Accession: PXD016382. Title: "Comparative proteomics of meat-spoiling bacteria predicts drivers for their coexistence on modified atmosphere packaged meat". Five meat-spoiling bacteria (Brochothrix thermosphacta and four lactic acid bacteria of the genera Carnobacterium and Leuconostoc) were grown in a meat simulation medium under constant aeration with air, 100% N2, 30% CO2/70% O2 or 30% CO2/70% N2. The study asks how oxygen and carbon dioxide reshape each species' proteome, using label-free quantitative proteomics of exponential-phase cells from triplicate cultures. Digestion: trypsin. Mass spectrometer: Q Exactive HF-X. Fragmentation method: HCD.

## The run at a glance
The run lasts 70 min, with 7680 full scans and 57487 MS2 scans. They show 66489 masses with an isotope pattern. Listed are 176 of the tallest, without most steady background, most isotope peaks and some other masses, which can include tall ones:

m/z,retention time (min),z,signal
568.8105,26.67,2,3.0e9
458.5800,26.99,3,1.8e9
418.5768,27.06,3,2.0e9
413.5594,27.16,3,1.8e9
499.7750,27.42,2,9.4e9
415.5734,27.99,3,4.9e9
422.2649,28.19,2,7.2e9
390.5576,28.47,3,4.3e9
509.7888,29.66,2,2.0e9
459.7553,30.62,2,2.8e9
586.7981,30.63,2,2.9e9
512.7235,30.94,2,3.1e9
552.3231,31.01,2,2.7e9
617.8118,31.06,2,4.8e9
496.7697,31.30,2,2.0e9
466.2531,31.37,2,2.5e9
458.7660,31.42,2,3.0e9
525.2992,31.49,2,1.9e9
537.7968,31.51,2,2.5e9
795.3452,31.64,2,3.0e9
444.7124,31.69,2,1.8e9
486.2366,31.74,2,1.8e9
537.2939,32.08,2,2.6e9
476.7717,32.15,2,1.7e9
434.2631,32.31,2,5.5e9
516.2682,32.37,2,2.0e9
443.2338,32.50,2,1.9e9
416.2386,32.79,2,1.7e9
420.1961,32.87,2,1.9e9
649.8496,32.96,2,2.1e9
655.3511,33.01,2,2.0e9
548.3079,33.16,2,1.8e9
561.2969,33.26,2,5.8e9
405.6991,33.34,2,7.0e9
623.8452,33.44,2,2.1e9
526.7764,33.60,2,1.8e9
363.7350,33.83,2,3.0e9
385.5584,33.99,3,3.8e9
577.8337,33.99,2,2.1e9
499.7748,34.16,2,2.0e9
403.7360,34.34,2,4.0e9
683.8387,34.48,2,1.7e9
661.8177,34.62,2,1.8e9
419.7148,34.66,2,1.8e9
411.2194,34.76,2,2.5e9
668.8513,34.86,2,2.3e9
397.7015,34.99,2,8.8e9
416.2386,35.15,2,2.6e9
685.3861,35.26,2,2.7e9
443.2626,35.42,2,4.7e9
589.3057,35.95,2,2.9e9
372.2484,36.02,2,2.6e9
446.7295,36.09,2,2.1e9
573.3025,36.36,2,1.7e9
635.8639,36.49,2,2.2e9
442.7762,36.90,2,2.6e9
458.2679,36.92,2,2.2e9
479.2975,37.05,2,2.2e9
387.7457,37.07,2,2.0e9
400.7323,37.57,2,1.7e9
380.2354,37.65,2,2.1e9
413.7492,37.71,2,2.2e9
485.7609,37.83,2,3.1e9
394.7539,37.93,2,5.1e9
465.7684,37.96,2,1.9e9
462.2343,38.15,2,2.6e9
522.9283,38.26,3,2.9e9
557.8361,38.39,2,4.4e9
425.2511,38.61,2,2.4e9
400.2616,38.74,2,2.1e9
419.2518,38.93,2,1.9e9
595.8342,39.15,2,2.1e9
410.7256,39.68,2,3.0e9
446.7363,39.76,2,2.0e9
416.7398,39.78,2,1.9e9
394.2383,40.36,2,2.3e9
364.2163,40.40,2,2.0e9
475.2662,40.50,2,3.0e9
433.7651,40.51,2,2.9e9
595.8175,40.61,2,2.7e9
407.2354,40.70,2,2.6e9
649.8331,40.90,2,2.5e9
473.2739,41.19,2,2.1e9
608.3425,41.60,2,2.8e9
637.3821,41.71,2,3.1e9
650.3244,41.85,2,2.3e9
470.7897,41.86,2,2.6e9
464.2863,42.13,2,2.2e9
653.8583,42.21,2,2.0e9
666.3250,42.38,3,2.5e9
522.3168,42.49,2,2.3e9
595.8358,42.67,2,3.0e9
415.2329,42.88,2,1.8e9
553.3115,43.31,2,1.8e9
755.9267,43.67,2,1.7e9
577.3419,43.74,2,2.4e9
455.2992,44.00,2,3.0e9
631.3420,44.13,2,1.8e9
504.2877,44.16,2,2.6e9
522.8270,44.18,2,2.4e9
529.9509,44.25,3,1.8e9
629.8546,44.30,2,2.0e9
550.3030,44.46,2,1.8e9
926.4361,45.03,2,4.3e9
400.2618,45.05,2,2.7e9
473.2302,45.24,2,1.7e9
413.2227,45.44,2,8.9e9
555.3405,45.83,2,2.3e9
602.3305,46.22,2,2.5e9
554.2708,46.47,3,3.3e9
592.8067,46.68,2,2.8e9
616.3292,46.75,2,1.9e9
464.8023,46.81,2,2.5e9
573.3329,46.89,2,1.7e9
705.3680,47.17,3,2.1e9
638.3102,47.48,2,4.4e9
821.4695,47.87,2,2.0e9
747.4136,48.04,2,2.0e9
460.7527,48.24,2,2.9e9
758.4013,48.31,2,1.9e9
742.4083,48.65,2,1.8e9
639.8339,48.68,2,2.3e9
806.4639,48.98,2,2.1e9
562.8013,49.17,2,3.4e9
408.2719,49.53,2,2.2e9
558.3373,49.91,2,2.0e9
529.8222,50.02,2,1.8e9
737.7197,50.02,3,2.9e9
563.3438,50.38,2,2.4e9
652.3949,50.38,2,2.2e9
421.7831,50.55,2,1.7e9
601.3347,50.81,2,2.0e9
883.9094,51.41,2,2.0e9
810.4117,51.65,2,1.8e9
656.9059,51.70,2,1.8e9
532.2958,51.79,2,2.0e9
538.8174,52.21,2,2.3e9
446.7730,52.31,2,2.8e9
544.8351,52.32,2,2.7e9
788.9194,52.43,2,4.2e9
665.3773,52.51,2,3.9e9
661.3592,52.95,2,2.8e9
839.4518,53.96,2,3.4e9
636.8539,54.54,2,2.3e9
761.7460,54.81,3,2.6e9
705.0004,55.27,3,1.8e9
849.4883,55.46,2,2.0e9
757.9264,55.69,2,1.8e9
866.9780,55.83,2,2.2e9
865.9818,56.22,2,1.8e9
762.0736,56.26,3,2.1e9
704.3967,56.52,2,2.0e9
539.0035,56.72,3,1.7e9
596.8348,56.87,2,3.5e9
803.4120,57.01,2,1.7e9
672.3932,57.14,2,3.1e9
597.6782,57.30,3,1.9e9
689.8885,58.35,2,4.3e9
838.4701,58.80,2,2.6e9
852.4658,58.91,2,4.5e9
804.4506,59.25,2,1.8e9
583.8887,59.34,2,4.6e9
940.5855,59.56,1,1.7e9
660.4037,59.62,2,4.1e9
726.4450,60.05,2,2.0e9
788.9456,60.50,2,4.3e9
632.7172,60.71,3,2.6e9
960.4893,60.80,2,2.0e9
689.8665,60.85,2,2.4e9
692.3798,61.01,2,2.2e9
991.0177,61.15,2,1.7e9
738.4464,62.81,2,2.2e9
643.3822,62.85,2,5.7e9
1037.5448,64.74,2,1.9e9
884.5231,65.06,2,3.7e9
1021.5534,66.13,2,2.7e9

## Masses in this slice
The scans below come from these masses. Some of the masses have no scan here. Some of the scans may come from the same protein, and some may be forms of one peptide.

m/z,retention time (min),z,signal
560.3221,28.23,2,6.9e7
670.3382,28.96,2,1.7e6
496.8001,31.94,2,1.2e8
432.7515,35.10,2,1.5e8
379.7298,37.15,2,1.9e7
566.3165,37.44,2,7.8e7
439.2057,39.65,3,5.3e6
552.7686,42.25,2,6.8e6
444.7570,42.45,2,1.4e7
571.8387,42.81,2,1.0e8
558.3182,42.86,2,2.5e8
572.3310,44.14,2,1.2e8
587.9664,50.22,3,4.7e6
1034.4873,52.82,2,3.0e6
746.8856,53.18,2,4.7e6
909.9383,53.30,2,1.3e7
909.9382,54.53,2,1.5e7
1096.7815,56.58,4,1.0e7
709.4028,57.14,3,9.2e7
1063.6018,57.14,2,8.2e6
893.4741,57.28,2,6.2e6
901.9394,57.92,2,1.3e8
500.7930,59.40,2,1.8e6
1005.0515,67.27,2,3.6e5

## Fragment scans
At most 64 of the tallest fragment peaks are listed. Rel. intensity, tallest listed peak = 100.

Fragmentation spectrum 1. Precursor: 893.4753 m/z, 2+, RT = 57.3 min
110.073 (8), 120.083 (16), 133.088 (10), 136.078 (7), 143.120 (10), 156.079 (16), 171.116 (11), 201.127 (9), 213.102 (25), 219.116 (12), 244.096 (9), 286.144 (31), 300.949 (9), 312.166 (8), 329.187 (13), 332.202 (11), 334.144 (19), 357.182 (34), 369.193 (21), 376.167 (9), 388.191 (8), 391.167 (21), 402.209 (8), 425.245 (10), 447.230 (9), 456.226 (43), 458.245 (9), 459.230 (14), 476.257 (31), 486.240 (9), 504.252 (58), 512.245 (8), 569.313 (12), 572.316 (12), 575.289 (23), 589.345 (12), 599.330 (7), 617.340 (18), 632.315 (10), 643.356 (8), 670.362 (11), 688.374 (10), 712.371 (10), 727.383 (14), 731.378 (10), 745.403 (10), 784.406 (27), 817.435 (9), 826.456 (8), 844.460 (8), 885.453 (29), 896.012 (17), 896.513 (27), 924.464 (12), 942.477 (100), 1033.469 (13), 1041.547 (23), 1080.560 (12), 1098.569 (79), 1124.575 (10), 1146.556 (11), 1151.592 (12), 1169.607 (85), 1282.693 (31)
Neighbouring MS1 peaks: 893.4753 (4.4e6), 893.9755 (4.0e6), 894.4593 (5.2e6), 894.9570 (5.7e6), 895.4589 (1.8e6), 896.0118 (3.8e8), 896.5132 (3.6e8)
Explained peaks:
mz,ion
942.477,y11
1169.607,y14
1098.569,y13
504.252,b5
456.226,y5
357.182,b4
476.257,a5
1282.693,y15
286.144,b3
885.453,y10
784.406,y9
213.102,y2
1041.547,y12
369.193,y4
334.144,int DAF
617.340,b6
120.083,immonium F
156.079,y1
727.383,y8
329.187,a4
1151.592,y14-H2O
219.116,int AF
569.313,y6
924.464,y11-H2O
1080.560,y13-H2O
589.345,a6
670.362,y7
171.116,b2
332.202,int AFI
143.120,a2
688.374,b7
745.403,b8
201.127,int IS
486.240,b5-H2O
447.230,int LDAF
826.456,b9-H2O
110.073,immonium H
844.460,b9
599.330,b6-H2O
Peptide matches:
* GLDAFIAGVGTGGTISGVGH, 99%
From: Cysteine synthase (cysK, A0A1D2L0I8)

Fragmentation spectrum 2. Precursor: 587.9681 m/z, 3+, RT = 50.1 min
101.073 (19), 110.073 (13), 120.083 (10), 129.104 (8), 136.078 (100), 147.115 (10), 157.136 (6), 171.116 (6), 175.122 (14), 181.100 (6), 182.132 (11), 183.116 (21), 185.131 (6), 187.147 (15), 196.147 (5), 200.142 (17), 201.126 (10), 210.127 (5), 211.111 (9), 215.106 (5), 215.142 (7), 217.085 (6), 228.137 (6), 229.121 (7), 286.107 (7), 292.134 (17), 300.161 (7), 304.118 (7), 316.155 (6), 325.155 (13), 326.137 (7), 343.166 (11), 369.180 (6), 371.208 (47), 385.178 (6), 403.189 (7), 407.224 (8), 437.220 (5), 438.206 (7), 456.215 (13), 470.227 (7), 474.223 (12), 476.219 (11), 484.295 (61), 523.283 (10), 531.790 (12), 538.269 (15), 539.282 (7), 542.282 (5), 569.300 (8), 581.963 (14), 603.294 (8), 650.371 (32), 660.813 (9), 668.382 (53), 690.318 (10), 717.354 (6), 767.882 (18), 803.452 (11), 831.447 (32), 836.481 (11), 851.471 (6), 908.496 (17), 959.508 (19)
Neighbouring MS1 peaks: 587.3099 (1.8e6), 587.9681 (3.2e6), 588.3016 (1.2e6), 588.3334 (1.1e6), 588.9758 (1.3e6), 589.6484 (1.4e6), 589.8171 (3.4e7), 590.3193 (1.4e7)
Explained peaks:
mz,ion
101.073,a1
767.882,y13 2+
200.142,a2
908.496,y8
538.269,y4
581.963,parent-H2O 3+
175.122,y1
456.215,b8 2+
110.073,immonium H
120.083,immonium F
523.283,y9 2+
660.813,y11 2+
211.111,b2-NH3
603.294,y10 2+
851.471,y7
717.354,y12 2+
228.137,b2
437.220,y3
210.127,b2-H2O
Peptide matches:
* QVTLDC[+57.0215]HGSLLTFDR, 99%
From: Component of the preprotein translocase (yajC, A0A291BVQ8)

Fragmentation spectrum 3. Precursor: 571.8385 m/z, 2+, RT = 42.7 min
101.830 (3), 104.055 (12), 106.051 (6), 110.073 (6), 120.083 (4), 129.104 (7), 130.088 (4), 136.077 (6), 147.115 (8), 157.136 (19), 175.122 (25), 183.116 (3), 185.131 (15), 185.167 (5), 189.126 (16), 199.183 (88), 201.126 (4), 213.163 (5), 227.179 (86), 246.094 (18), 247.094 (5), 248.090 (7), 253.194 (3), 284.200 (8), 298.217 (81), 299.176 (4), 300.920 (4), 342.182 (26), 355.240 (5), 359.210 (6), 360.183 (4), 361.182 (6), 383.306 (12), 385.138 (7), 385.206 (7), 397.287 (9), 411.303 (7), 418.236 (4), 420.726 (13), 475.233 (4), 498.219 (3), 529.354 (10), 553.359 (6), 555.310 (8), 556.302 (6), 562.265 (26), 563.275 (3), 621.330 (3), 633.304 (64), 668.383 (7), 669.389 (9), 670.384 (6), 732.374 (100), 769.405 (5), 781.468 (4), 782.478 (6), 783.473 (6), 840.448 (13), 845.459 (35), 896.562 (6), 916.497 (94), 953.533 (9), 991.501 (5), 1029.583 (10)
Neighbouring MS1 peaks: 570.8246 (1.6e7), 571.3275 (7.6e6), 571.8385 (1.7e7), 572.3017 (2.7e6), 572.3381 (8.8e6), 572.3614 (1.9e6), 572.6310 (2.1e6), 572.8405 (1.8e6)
Explained peaks:
mz,ion
732.374,y7
916.497,y9
199.183,a2
227.179,b2
298.217,b3
633.304,y6
845.459,y8
562.265,y5
175.122,y1
157.136,int LA-CO
185.131,int LA
383.306,a4
1029.583,y10
397.287,int LAIV
284.200,int AIV
411.303,b4
185.167,int IV-CO
355.240,int AIVA
213.163,int IV
475.233,y4
Peptide matches:
* ILAIVASNGER, 99%
From: Cysteine synthase (cysK, A0A1D2L0I8)

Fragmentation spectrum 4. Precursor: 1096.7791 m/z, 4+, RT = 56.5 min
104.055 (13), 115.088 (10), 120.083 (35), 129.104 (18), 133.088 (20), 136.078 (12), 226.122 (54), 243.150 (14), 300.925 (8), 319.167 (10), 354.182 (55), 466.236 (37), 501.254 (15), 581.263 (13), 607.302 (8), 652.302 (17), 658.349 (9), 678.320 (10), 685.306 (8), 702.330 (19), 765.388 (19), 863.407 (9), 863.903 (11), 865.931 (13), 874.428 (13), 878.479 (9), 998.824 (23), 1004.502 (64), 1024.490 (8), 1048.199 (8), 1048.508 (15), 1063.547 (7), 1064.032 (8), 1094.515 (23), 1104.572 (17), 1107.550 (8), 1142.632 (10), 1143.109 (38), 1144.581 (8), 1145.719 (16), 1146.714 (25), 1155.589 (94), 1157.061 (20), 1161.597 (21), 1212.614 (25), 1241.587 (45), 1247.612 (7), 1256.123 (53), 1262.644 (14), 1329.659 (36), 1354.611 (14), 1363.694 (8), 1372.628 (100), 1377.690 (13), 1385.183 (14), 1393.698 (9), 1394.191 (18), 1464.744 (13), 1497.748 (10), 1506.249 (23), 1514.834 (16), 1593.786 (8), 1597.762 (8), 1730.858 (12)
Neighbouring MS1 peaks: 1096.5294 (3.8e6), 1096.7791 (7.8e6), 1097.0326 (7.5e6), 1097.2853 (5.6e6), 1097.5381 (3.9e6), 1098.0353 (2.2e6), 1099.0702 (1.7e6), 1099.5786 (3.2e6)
Explained peaks:
mz,ion
1372.628,b12
1155.589,y22 2+
1004.502,y28 3+
354.182,int PQQ
226.122,int PQ
1256.123,y24 2+
1241.587,b11
466.236,y4
1329.659,y25 2+
120.083,immonium F
1212.614,y23 2+
1094.515,b10
1506.249,y28 2+
1161.597,y11
765.388,y7
702.330,int PQQFSN
129.104,y1-H2O
1394.191,y26 2+ isotope
652.302,y6
1104.572,y10
501.254,int PQQF
1385.183,y26-NH3 2+
1354.611,b12-H2O
1262.644,y12
581.263,y5
1464.744,y14
104.055,immonium M
874.428,b8
865.931,y16 2+
1730.858,y16
136.078,immonium Y
863.903,b15 2+ isotope
319.167,y3
1393.698,y26 2+
878.479,y8
863.407,b15 2+
658.349,b6
1363.694,y13
1593.786,y15
1247.612,y24-NH3 2+
1063.547,y20 2+
Peptide matches:
* AKELSETDGYFMPQQFSNPSNPAIHETTTGPEILADFGDK isolated at M+1, 95%
From: Cysteine synthase (cysK, A0A1D2L0I8)

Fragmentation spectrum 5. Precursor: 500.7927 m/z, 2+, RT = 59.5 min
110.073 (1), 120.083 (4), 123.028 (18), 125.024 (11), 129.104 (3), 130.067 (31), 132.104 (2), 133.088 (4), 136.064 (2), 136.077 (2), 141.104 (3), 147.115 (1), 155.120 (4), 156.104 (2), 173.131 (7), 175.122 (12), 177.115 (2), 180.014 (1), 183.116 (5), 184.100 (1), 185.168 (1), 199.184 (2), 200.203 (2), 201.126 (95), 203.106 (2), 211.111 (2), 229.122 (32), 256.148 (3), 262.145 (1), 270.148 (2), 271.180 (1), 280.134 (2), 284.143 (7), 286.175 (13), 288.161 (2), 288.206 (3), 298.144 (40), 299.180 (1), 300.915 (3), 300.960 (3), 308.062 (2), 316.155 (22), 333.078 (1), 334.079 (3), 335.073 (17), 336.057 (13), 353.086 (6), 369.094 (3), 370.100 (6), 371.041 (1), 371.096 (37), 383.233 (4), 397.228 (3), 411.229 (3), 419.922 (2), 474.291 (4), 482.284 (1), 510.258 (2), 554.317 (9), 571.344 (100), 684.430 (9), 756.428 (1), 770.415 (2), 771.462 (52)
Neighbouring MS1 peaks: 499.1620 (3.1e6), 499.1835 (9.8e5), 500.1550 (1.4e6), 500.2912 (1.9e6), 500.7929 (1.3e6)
Explained peaks:
mz,ion
571.344,y4
201.126,a2
771.462,y6
298.144,b3-H2O
229.122,b2
316.155,b3
286.175,y4 2+
175.122,y1
554.317,y4-NH3
684.430,y5
284.143,int PW
474.291,y3
411.229,b4-H2O
288.206,y2
397.228,int IPW
256.148,int PW-CO
211.111,b2-H2O
288.161,a3
271.180,y2-NH3
Peptide matches:
* DLSIPWIR isolated at M+1, 99%
From: Myo-inositol transporter (iolT, A0A2X0S6G9)

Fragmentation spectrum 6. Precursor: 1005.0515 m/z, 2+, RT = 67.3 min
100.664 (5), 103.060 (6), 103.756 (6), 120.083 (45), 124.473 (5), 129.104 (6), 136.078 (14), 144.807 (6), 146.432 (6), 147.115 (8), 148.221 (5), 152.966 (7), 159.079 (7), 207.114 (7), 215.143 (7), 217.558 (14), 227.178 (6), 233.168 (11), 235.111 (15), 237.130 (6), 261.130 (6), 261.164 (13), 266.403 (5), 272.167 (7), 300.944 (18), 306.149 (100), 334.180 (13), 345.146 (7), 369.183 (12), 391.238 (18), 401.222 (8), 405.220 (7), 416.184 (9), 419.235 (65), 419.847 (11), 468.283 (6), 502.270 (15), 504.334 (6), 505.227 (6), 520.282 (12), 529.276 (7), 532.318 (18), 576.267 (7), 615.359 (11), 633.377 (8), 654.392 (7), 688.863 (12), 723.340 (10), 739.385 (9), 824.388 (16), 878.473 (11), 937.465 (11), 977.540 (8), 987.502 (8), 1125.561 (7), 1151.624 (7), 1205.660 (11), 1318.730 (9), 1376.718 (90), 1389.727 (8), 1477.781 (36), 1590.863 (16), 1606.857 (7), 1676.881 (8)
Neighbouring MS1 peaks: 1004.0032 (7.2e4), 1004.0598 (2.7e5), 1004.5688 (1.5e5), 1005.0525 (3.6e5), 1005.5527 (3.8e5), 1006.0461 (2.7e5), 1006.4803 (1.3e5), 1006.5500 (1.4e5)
Explained peaks:
mz,ion
306.149,b3
1376.718,y12
419.235,b4
120.083,immonium F
1477.781,y13
532.318,b5
391.238,a4
1590.863,y14
824.388,y7
261.164,int FI
688.863,y12 2+
233.168,int FI-CO
615.359,b6-H2O
937.465,y8
723.340,y6
739.385,y13 2+
401.222,b4-H2O
147.115,y1
633.377,b6
654.392,int PQTLLT
215.143,int IT
576.267,y5
1151.624,y10
159.079,b2
227.178,int II
129.104,y1-H2O
505.227,y4
Peptide matches:
* SAFIITPQTLLTFADQDK, 99%
From: Protein translocase subunit SecY (secY, A0A1D2JVC3)

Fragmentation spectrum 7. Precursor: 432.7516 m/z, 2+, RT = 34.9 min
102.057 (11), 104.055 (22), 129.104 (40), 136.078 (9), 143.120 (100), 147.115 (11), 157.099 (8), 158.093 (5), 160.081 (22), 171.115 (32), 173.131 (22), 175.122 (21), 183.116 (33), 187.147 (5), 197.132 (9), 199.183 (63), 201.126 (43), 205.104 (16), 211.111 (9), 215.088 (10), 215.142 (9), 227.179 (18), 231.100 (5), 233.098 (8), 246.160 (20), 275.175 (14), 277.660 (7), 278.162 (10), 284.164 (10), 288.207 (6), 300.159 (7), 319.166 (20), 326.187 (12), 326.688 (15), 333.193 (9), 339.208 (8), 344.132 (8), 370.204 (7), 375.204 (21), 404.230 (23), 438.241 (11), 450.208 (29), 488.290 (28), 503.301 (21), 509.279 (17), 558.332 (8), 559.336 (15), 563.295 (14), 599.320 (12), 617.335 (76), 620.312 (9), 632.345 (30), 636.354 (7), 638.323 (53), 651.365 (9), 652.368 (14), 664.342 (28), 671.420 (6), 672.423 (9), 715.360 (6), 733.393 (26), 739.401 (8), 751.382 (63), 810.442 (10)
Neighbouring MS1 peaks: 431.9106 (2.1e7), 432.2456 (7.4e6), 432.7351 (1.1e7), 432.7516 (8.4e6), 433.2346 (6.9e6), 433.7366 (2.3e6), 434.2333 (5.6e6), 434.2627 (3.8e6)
Explained peaks:
mz,ion
199.183,a2
638.323,y6
201.126,y2-NH3
129.104,y1-H2O
733.393,y7-H2O
227.179,b2
509.279,y5
275.175,y3
102.057,immonium E
147.115,y1
438.241,y4
620.312,y6-H2O
136.078,immonium Y
211.111,y4-NH3 2+
Peptide matches:
* LLEAYGAK, 98%
From: Cysteine synthase (cysK, A0A1D2L0I8)

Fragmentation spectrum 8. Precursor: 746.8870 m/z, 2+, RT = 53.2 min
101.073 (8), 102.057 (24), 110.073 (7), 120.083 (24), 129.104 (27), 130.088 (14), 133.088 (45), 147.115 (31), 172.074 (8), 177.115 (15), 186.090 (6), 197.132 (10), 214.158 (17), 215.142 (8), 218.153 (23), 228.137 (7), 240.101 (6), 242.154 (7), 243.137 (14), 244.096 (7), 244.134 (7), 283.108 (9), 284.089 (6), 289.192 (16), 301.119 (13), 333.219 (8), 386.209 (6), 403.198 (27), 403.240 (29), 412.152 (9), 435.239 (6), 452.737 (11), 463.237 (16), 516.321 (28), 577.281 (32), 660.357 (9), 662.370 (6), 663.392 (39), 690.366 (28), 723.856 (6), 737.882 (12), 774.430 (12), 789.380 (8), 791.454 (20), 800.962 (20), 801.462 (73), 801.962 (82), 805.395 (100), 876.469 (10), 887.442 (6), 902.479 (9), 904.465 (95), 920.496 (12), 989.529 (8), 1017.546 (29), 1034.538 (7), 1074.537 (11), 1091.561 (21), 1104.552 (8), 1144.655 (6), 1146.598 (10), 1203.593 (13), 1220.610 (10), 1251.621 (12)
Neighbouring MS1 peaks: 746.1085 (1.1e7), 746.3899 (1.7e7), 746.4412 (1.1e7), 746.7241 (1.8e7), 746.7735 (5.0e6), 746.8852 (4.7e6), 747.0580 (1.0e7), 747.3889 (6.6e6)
Explained peaks:
mz,ion
147.115,y1
129.104,y1-H2O
102.057,immonium E
120.083,immonium F
218.153,y2
214.158,a2
130.088,y1-NH3
737.882,parent-H2O 2+
1251.621,y10
902.479,y7
660.357,y5
1104.552,y9
989.529,y8
101.073,a1
242.154,b2
Peptide matches:
* QLFDSLEWQQAK, 99%
From: 5-formyltetrahydrofolate cyclo-ligase (CNY62_01895, A0A1D2LGT9)

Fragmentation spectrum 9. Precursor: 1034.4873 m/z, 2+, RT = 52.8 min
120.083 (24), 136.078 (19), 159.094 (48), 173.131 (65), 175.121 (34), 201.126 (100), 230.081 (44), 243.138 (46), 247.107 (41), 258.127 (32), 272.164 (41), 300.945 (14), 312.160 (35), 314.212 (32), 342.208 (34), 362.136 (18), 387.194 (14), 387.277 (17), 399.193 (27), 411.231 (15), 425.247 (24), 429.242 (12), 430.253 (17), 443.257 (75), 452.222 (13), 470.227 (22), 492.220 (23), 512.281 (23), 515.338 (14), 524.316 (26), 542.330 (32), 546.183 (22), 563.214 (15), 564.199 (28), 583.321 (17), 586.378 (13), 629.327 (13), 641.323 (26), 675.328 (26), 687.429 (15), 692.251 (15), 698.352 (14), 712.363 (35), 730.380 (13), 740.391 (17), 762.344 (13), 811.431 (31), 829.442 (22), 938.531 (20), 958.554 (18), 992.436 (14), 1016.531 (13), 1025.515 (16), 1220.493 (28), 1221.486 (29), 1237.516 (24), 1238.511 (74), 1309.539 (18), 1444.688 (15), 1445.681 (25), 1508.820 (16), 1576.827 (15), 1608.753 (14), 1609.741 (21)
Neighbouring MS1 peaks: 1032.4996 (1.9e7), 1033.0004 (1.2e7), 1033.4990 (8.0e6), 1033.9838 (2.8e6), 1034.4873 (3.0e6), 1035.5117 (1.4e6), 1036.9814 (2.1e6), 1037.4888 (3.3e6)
Explained peaks:
mz,ion
201.126,b2
443.257,b4
1238.511,y11 isotope
173.131,a2
230.081,y2-NH3
247.107,y2
312.160,int PVD
342.208,int VLE
314.212,b3
542.330,b5
811.431,b8-H2O
1221.486,y11-NH3 isotope
1220.493,y11-NH3
399.193,int PVDS
524.316,b5-H2O
1237.516,y11
425.247,b4-H2O
120.083,immonium F
546.183,y5-NH3
829.442,b8
362.136,y3
740.391,b7-H2O
563.214,y5
387.194,int VSEA
429.242,int LEVS
Peptide matches:
* TVLEVSEAPVDSFESNDNN isolated at M+2, 90%
From: Component of the preprotein translocase (yajC, A0A291BVQ8)

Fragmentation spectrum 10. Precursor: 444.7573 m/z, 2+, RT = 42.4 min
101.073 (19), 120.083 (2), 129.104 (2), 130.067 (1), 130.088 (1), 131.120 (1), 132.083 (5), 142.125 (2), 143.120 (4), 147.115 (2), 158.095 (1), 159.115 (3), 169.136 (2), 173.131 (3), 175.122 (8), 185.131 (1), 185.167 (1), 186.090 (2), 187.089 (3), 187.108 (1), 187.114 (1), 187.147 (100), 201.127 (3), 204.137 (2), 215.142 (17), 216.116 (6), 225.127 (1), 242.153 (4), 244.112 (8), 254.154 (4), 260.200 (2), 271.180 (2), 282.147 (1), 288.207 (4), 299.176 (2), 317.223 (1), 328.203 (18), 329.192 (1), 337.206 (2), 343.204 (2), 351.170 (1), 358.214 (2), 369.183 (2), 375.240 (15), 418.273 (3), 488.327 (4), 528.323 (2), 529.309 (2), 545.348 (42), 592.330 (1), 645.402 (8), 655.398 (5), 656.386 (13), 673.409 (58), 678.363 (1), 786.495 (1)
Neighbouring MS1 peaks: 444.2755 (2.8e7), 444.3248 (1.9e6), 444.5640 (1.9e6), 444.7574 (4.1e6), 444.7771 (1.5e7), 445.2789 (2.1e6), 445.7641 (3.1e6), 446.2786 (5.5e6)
Explained peaks:
mz,ion
101.073,immonium Q
244.112,b2
645.402,y6
216.116,a2
418.273,y4
201.127,y4-NH3 2+
204.137,y2
147.115,y1
129.104,y1-H2O
528.323,y5-H2O
529.309,y5-NH3
317.223,y3
130.088,y1-NH3
187.108,y2-NH3
Peptide matches:
* GWVQTLGK, 80%
From: Protein translocase subunit SecY (secY, A0A1D2JVC3), if the peptide is right

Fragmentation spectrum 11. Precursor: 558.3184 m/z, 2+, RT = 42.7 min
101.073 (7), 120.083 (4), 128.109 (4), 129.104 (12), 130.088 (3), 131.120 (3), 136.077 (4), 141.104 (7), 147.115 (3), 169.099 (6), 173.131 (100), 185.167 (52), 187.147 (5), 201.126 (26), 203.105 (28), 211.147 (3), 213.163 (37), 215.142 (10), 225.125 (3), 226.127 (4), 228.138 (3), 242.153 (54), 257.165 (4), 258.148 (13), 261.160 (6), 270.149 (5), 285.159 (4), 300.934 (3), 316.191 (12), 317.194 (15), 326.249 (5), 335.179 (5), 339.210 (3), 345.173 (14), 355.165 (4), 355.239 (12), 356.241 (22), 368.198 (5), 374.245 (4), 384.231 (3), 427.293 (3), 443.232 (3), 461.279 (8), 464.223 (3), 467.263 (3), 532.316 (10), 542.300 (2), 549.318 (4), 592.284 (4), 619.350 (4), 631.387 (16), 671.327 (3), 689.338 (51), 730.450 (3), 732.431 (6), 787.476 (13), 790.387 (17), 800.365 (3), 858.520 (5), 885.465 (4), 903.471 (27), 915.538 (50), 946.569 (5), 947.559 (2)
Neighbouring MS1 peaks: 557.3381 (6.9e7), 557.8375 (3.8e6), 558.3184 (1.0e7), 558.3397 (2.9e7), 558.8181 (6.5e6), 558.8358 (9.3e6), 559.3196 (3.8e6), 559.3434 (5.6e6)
Explained peaks:
mz,ion
185.167,a2
689.338,y7
213.163,b2
903.471,y9
790.387,y8
345.173,y7 2+
129.104,y1-H2O
326.249,b3
335.179,y3
592.284,y6
355.165,int PGAE
885.465,y9-H2O
443.232,y9-H2O 2+
147.115,y1
464.223,y4
427.293,b4
130.088,y1-NH3
671.327,y7-H2O
Peptide matches:
* LVLTPGAEGMK, 99%
From: Cysteine synthase (cysK, A0A1D2L0I8)

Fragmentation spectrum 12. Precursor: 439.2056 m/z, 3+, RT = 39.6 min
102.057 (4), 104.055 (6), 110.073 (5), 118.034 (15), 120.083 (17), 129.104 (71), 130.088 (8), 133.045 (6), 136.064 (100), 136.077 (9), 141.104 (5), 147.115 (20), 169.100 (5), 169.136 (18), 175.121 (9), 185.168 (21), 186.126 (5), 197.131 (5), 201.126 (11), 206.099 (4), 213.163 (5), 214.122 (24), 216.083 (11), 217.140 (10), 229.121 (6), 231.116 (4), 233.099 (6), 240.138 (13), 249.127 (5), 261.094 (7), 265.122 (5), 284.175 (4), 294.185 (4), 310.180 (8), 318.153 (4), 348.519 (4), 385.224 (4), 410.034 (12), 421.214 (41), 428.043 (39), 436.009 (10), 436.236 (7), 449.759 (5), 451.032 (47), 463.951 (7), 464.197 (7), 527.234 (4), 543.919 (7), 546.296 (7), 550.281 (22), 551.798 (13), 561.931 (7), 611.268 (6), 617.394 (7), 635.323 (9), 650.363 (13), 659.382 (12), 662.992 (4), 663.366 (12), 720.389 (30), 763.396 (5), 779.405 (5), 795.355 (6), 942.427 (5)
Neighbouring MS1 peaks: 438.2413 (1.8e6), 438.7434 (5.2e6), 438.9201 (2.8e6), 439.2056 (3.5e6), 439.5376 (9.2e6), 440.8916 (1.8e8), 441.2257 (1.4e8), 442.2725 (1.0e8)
Explained peaks:
mz,ion
129.104,y1-H2O
147.115,y1
120.083,immonium F
217.140,a2
635.323,y5
136.077,immonium Y
130.088,y1-NH3
104.055,immonium M
795.355,y6
133.045,immonium C(cam)
942.427,y7
110.073,immonium H
284.175,y2
385.224,y3
527.234,y8-H2O 2+
102.057,immonium E
Peptide matches:
* LMEFC[+57.0215]SYTHK, 90%
From: 5-formyltetrahydrofolate cyclo-ligase (CNY62_01895, A0A1D2LGT9)

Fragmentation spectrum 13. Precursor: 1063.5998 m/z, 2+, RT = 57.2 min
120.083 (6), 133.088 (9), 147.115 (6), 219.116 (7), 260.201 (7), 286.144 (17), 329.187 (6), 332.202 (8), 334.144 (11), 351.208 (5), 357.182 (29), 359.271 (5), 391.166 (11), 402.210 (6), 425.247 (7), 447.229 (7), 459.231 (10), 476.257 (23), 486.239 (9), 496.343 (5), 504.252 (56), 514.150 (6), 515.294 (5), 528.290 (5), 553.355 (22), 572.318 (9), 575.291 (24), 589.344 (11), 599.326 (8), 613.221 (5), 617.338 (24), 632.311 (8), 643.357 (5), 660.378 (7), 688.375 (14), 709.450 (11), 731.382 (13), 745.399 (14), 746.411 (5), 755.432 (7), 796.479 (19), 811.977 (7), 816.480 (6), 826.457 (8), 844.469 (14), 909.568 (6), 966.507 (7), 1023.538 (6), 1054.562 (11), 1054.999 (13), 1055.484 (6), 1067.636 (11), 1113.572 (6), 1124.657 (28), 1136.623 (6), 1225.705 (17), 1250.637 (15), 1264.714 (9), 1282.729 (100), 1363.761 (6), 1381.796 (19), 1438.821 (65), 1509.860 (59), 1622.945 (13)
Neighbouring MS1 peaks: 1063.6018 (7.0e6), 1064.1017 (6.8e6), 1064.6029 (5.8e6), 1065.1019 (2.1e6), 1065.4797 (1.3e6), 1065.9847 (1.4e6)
Relative to scan 1, this peptide measures about 340.25 Da heavier. The peaks in common include that scan's b3, b4, b5, b6, b7, b8 and b9. Moved by the same mass: scan 1's y2 to 553.355 (y5 here), y4 to 709.450 (y7 here), y5 to 796.479 (y8 here), y6 to 909.568 (y9 here), y8 to 1067.636 (y11 here).
Explained peaks:
mz,ion
1282.729,y14
1438.821,y16
1509.860,y17
504.252,b5
357.182,b4
1124.657,y12
617.338,b6
476.257,a5
553.355,y5
796.479,y8
1381.796,y15
1225.705,y13
286.144,b3
745.399,b8
688.375,b7
844.469,b9
1622.945,y18
709.450,y7
589.344,a6
334.144,int DAF
1067.636,y11
1264.714,y14-H2O
486.239,b5-H2O
332.202,int AFI
826.457,b9-H2O
599.326,b6-H2O
755.432,y17 2+
447.229,int LDAF
660.378,a7
219.116,int AF
260.201,y2
811.977,y18 2+
329.187,a4
120.083,immonium F
147.115,y1
909.568,y9
359.271,y3
Peptide matches:
* GLDAFIAGVGTGGTISGVGHVLK, 99%
From: Cysteine synthase (cysK, A0A1D2L0I8)

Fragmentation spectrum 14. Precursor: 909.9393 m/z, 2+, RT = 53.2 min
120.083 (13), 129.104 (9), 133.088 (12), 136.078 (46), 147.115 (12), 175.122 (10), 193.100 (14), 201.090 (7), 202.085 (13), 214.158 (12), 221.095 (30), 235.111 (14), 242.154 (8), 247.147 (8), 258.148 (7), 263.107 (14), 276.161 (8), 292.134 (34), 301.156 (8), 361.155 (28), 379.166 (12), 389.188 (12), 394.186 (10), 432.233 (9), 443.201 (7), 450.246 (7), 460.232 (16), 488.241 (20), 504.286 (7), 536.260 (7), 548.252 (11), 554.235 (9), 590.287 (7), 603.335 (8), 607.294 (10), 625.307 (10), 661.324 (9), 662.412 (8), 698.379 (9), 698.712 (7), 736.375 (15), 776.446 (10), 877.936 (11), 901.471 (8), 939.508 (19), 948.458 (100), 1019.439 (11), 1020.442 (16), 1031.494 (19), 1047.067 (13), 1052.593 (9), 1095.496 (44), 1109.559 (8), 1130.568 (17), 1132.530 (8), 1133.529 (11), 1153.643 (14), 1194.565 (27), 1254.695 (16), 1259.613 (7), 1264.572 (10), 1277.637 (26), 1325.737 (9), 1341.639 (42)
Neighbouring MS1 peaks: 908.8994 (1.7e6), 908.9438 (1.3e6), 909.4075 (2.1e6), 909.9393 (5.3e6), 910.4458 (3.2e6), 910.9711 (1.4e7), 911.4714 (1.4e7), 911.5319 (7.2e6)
Explained peaks:
mz,ion
948.458,y8
136.078,immonium Y
1095.496,y9
1341.639,y11
292.134,b3
221.095,b2
361.155,b4-H2O
1194.565,y10
1277.637,y11-CH4SO
1031.494,y9-CH4SO
1130.568,y10-CH4SO
736.375,y6
193.100,a2
235.111,int YA
120.083,immonium F
379.166,b4
877.936,parent-CH4SO 2+
548.252,y9 2+
607.294,b6-H2O
625.307,b6
394.186,int FVM[+15.9949]
175.122,y1
247.147,int VF
258.148,int ASV
504.286,y4
Peptide matches:
* GYASVFVM[+15.9949]PDTMSIER, 99%
From: Cysteine synthase (cysK, A0A1D2L0I8)

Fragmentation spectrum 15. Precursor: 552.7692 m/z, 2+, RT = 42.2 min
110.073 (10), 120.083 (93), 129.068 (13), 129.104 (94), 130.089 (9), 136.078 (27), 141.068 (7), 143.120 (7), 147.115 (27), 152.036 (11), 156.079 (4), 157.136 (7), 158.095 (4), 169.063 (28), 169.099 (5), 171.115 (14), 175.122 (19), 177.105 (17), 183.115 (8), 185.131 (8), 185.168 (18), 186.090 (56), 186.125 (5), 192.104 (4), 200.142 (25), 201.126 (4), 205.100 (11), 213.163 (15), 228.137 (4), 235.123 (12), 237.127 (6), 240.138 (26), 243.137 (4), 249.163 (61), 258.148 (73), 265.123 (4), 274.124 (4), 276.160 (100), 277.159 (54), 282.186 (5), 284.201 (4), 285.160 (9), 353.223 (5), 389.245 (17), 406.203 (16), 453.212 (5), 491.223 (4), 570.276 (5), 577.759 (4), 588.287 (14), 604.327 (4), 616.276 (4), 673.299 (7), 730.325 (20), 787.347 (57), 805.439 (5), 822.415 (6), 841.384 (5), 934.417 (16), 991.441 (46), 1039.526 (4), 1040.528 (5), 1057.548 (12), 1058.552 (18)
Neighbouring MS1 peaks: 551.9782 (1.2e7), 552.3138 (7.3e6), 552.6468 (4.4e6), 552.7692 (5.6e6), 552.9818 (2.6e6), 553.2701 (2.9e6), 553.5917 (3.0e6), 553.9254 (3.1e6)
Explained peaks:
mz,ion
120.083,immonium F
787.347,y7
991.441,y9
136.078,immonium Y
730.325,y6
175.122,y1
934.417,y8
171.115,b2
673.299,y5
143.120,a2
453.212,y3
616.276,y4
158.095,y1-NH3
Peptide matches:
* IGFGGGYYDR, 99%
From: 5-formyltetrahydrofolate cyclo-ligase (CNY62_01895, A0A1D2LGT9)

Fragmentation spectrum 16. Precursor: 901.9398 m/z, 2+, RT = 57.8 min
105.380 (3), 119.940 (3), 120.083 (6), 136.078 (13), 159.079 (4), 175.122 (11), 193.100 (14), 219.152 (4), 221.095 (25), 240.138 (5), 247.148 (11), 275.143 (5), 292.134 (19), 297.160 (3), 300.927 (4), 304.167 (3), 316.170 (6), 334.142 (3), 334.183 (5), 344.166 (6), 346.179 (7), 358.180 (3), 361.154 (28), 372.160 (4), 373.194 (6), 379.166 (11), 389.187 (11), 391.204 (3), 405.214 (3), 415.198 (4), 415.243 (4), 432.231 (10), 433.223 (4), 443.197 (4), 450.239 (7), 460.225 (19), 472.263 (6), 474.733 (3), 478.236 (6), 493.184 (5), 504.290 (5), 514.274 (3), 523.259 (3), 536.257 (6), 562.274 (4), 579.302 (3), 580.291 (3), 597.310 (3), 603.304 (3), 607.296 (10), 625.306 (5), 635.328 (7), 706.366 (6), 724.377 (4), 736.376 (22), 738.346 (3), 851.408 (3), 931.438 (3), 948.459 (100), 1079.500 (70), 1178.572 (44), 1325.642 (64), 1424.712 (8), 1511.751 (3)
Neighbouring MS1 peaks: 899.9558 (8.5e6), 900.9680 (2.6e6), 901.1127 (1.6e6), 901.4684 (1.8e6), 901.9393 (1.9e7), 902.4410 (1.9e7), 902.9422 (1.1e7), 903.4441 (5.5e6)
Compared with scan 14, the neutral mass is about 16.00 Da lighter. Shared peaks include scan 14's b2, b3, b4, b6, y1, y4, y6 and y8. Moved by the same mass: scan 14's y9 to 1079.500, y10 to 1178.572, y11 to 1325.642.
Explained peaks:
mz,ion
948.459,y8
1079.500,y9
1325.642,y11
1178.572,y10
361.154,b4-H2O
221.095,b2
736.376,y6
460.225,b5-H2O
292.134,b3
193.100,a2
136.078,immonium Y
175.122,y1
379.166,b4
247.148,int VF
607.296,b6-H2O
1424.712,y12
450.239,a5
635.328,y5
706.366,b7-H2O
478.236,b5
316.170,int SVF-H2O
120.083,immonium F
334.183,int SVF
504.290,y4
625.306,b6
724.377,b7
219.152,int VF-CO
159.079,int AS
851.408,y7
304.167,y2
1511.751,y13
597.310,a6
474.733,y8 2+
931.438,y8-NH3
Peptide matches:
* GYASVFVMPDTMSIER, 99%
From: Cysteine synthase (cysK, A0A1D2L0I8)

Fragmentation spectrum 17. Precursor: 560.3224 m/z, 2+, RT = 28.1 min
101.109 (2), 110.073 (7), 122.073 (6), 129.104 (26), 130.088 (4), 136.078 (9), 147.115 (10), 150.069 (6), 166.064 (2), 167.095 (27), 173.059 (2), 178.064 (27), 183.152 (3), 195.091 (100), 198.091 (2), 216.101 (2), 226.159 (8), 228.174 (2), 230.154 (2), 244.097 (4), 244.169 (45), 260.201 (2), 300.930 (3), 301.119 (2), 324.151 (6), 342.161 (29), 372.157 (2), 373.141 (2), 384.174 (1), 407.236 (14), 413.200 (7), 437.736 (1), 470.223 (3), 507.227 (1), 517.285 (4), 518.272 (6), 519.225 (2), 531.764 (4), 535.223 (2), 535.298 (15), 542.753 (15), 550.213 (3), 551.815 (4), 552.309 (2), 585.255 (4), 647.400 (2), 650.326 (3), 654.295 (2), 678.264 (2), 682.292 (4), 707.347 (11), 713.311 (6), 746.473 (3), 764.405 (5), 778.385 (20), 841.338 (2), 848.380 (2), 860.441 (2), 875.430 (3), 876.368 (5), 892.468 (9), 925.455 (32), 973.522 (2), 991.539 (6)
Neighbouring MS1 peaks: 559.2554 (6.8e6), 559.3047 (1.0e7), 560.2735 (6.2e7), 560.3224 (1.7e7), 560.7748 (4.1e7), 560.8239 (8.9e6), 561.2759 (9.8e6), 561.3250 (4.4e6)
Explained peaks:
mz,ion
129.104,y1-H2O
147.115,y1
892.468,y8
991.539,y9
764.405,y7
130.088,y1-NH3
551.815,parent-NH3 2+
875.430,y8-NH3
228.174,b2
973.522,b9
101.109,a1
860.441,b8
260.201,y2
437.736,y8-H2O 2+
Peptide matches:
* KVQSMQSALK, 90%
From: Component of the preprotein translocase (yajC, A0A291BVQ8)

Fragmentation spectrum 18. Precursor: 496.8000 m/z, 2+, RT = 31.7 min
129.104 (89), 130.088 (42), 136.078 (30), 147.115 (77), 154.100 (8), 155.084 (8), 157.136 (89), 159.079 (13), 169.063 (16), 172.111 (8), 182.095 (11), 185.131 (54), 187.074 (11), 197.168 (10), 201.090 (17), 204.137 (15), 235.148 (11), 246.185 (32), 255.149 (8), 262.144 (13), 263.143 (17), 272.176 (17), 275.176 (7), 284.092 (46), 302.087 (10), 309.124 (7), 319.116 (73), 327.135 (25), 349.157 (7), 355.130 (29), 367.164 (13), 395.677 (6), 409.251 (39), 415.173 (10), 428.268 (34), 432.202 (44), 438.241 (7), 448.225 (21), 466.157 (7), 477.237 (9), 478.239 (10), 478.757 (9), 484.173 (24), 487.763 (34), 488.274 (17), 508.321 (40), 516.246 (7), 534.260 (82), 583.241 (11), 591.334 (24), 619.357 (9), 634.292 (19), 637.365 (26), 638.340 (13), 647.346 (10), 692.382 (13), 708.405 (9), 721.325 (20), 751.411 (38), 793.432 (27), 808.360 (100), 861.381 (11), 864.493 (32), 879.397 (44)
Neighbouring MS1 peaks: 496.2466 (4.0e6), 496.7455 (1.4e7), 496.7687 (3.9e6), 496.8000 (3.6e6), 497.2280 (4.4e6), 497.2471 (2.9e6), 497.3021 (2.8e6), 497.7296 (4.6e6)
Compared with scan 7, this peptide measures about 128.10 Da heavier. The peaks in common include scan 7's y1, y3 and y4.
Explained peaks:
mz,ion
129.104,y1-H2O
147.115,y1
130.088,y1-NH3
751.411,y7
864.493,y8
136.078,immonium Y
275.176,y3
438.241,y4
Peptide matches:
* KLLEAYGAK, 98%
From: Cysteine synthase (cysK, A0A1D2L0I8)
Probably mixed in: LASSGEWDK, charge 2, m/z 496.75; its peaks: b2 185.131, y2 262.144, y3 448.225, y5 634.292, y6 721.325, y7 808.360, y8 879.397

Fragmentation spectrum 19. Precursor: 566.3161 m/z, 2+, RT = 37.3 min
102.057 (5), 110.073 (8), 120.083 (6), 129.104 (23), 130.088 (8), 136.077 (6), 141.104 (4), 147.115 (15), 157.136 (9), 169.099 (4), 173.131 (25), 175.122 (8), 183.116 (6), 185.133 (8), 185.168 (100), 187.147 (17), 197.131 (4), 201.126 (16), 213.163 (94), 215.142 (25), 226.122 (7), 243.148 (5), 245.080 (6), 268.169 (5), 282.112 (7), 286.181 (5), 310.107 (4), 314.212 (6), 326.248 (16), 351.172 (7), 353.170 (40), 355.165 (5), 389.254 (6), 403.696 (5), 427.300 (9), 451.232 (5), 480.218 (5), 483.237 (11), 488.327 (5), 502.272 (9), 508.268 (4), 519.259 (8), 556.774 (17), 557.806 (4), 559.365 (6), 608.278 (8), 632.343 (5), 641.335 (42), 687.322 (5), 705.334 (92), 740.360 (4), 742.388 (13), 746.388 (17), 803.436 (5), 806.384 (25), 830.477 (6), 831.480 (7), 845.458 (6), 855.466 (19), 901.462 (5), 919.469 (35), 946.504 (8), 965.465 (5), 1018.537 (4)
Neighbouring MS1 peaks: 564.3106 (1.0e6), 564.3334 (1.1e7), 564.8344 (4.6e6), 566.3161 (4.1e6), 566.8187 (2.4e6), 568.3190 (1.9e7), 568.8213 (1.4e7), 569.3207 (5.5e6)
Relative to scan 11, the neutral mass is about 16.00 Da heavier. Recurring here: scan 11's b2, b3, b4 and y1. Shifted by that mass, divided by the ion's charge: scan 11's y3 to 351.172, y4 to 480.218, y6 to 608.278, y7 to 705.334, y7 2+ to 353.170.
Explained peaks:
mz,ion
185.168,a2
213.163,b2
705.334,y7
641.335,y7-CH4SO
353.170,y7 2+
919.469,y9
215.142,int LT
806.384,y8
129.104,y1-H2O
855.466,y9-CH4SO
187.147,int LT-CO
326.248,b3
147.115,y1
742.388,y8-CH4SO
427.300,b4
608.278,y6
130.088,y1-NH3
351.172,y3
226.122,int PGA
314.212,int VLT
901.462,y9-H2O
403.696,y8 2+
102.057,immonium E
451.232,y9-H2O 2+
355.165,int PGAE
687.322,y7-H2O
480.218,y4
197.131,int LT-H2O
1018.537,y10
557.806,parent-NH3 2+
Peptide matches:
* LVLTPGAEGM[+15.9949]K, 99%
From: Cysteine synthase (cysK, A0A1D2L0I8)

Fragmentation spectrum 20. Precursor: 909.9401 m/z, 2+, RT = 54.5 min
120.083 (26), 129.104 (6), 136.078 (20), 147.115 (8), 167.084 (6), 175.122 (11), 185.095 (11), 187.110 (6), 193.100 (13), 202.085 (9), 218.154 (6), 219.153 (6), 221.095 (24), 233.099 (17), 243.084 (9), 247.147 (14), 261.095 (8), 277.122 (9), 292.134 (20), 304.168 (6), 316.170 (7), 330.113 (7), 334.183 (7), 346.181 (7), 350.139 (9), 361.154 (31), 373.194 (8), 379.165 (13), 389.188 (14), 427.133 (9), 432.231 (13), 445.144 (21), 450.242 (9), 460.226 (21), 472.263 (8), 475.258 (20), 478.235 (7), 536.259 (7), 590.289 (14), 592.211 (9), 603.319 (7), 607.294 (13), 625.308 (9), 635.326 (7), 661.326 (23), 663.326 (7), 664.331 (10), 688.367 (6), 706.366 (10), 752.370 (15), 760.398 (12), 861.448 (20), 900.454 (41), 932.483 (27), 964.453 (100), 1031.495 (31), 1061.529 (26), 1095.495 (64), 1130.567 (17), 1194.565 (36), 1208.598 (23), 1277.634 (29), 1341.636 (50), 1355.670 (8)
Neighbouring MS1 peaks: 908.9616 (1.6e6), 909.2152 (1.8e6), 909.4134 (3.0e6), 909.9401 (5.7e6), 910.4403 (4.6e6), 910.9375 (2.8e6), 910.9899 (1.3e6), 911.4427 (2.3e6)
Same precursor as scan 14. A modification may sit on another residue here, which would move the fragments between the two sites. The peaks in common include that scan's b2, b3, b4, b6, y1, y9, y10 and y11.
Explained peaks:
mz,ion
964.453,y8
1095.495,y9
1341.636,y11
900.454,y8-CH4SO
1194.565,y10
1031.495,y9-CH4SO
361.154,b4-H2O
1277.634,y11-CH4SO
120.083,immonium F
221.095,b2
460.226,b5-H2O
136.078,immonium Y
292.134,b3
1130.567,y10-CH4SO
752.370,y6
247.147,int VF
193.100,a2
379.165,b4
607.294,b6-H2O
175.122,y1
706.366,b7-H2O
450.242,a5
625.308,b6
316.170,int SVF-H2O
478.235,b5
334.183,int SVF
304.168,y2
219.153,int VF-CO
187.110,int SV
688.367,y6-CH4SO
Peptide matches:
* GYASVFVMPDTM[+15.9949]SIER, 99%
From: Cysteine synthase (cysK, A0A1D2L0I8)

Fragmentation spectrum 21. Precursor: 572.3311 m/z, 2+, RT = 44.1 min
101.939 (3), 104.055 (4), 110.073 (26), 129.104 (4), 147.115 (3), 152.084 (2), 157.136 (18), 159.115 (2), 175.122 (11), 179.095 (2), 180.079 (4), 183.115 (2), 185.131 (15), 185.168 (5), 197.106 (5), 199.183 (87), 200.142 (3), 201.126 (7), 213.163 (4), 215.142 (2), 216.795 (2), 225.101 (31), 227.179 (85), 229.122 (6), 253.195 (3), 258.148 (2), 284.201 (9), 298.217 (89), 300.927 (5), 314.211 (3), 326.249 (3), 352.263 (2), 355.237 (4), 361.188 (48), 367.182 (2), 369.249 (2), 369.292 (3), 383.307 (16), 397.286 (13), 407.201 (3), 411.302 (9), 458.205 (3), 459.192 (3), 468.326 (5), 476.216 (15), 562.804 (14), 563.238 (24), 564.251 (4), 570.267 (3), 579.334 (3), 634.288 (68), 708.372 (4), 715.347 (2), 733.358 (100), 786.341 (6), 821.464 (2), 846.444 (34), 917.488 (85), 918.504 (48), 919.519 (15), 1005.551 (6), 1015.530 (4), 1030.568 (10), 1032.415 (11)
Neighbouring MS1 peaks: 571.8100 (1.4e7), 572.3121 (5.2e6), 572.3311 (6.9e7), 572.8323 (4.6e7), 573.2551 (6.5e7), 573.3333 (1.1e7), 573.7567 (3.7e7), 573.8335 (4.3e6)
Against scan 3, this peptide measures about 0.99 Da heavier. The peaks in common include scan 3's b2, b3, b4 and y1. Shifted by that mass: scan 3's y4 to 476.216, y6 to 634.288, y7 to 733.358, y8 to 846.444, y9 to 917.488.
Explained peaks:
mz,ion
733.358,y7
298.217,b3
199.183,a2
227.179,b2
917.488,y9
634.288,y6
361.188,y3
846.444,y8
157.136,int LA-CO
383.307,a4
185.131,int LA
476.216,y4
397.286,int LAIV
175.122,y1
1030.568,y10
284.201,int AIV
411.302,b4
185.168,int IV-CO
213.163,int IV
355.237,int AIVA
458.205,y4-H2O
459.192,y4-NH3
367.182,y7 2+
258.148,int VAS
715.347,y7-H2O
Peptide matches:
* ILAIVASN[+0.9840]GER, 99%
From: Cysteine synthase (cysK, A0A1D2L0I8)

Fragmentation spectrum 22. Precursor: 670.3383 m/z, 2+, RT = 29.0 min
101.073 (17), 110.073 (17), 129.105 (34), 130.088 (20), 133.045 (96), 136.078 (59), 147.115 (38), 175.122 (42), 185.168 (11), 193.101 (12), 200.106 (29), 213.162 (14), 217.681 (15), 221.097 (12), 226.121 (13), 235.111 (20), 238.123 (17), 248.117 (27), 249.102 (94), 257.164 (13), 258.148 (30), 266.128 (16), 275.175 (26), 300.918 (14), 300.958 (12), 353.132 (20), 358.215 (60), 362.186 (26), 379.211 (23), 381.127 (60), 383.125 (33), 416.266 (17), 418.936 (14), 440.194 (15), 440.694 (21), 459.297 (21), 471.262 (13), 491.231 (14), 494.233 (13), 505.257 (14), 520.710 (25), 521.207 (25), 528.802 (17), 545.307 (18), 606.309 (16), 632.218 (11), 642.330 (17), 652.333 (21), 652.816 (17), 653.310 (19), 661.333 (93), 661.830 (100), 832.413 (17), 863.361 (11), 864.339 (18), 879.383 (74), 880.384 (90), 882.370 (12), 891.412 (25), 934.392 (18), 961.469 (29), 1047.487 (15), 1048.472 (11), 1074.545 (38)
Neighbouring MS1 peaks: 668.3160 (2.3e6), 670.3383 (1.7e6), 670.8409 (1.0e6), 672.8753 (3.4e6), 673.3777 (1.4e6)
Explained peaks:
mz,ion
661.830,parent-NH3 2+
249.102,b2-NH3
661.333,parent-H2O 2+
147.115,y1
1074.545,y9
129.105,y1-H2O
258.148,y2-NH3
961.469,y8
248.117,b2-H2O
275.175,y2
362.186,b3-NH3
379.211,b3
459.297,y4
130.088,y1-NH3
864.339,b7-NH3
934.392,b8-H2O
101.073,a1
832.413,y7
110.073,immonium H
606.309,y10 2+
266.128,b2
1047.487,b9-H2O
491.231,b4-NH3
257.164,y2-H2O
1048.472,b9-NH3
863.361,b7-H2O
Peptide matches:
* QHLEEEDAIQK, 99%
From: Myo-inositol transporter (iolT, A0A2X0S6G9)

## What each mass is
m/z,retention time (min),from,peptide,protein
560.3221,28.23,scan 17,KVQSMQSALK,yajC
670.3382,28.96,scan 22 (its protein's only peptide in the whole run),QHLEEEDAIQK,iolT (rests on one peptide)
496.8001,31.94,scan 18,KLLEAYGAK,cysK
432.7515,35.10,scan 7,LLEAYGAK,cysK
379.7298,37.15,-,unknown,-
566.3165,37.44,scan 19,LVLTPGAEGM[+15.9949]K,cysK
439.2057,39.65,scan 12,LMEFC[+57.0215]SYTHK,5-formyltetrahydrofolate cyclo-ligase (A0A1D2LGT9)
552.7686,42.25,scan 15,IGFGGGYYDR,5-formyltetrahydrofolate cyclo-ligase (A0A1D2LGT9)
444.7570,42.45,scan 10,GWVQTLGK (uncertain),"secY, if the peptide is right"
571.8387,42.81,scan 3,ILAIVASNGER,cysK
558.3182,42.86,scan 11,LVLTPGAEGMK,cysK
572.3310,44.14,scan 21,ILAIVASN[+0.9840]GER,cysK
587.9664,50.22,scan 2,QVTLDC[+57.0215]HGSLLTFDR,yajC
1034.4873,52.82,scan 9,TVLEVSEAPVDSFESNDNN isolated at M+2,yajC
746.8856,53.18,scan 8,QLFDSLEWQQAK,5-formyltetrahydrofolate cyclo-ligase (A0A1D2LGT9)
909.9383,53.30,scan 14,GYASVFVM[+15.9949]PDTMSIER,cysK
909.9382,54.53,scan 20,GYASVFVMPDTM[+15.9949]SIER,cysK
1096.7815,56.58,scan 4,AKELSETDGYFMPQQFSNPSNPAIHETTTGPEILADFGDK isolated at M+1,cysK
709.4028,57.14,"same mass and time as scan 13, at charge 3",GLDAFIAGVGTGGTISGVGHVLK,cysK
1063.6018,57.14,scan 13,GLDAFIAGVGTGGTISGVGHVLK,cysK
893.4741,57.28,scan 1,GLDAFIAGVGTGGTISGVGH,cysK
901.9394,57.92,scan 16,GYASVFVMPDTMSIER,cysK
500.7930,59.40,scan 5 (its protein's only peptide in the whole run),DLSIPWIR isolated at M+1,iolT (rests on one peptide)
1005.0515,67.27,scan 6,SAFIITPQTLLTFADQDK,secY

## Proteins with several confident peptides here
- Scans 1, 3, 4, 7, 11, 13, 14, 16, 18, 19, 20 and 21: 8 peptides of Cysteine synthase (cysK, A0A1D2L0I8). These scans cover residues 87-102, 104-123, 129-191 and 287-297 of its 310 residues.
- Scans 2, 9 and 17: 3 peptides of Component of the preprotein translocase (yajC, A0A291BVQ8). These scans cover residues 28-37, 59-73 and 78-96 of its 96 residues.
- Scans 5 and 22: 2 peptides of Myo-inositol transporter (iolT, A0A2X0S6G9). These scans cover residues 239-249 and 254-261 of its 469 residues.
- Scans 8, 12 and 15: 3 peptides of 5-formyltetrahydrofolate cyclo-ligase (CNY62_01895, A0A1D2LGT9). These scans cover residues 33-44, 83-92 and 133-142 of its 180 residues.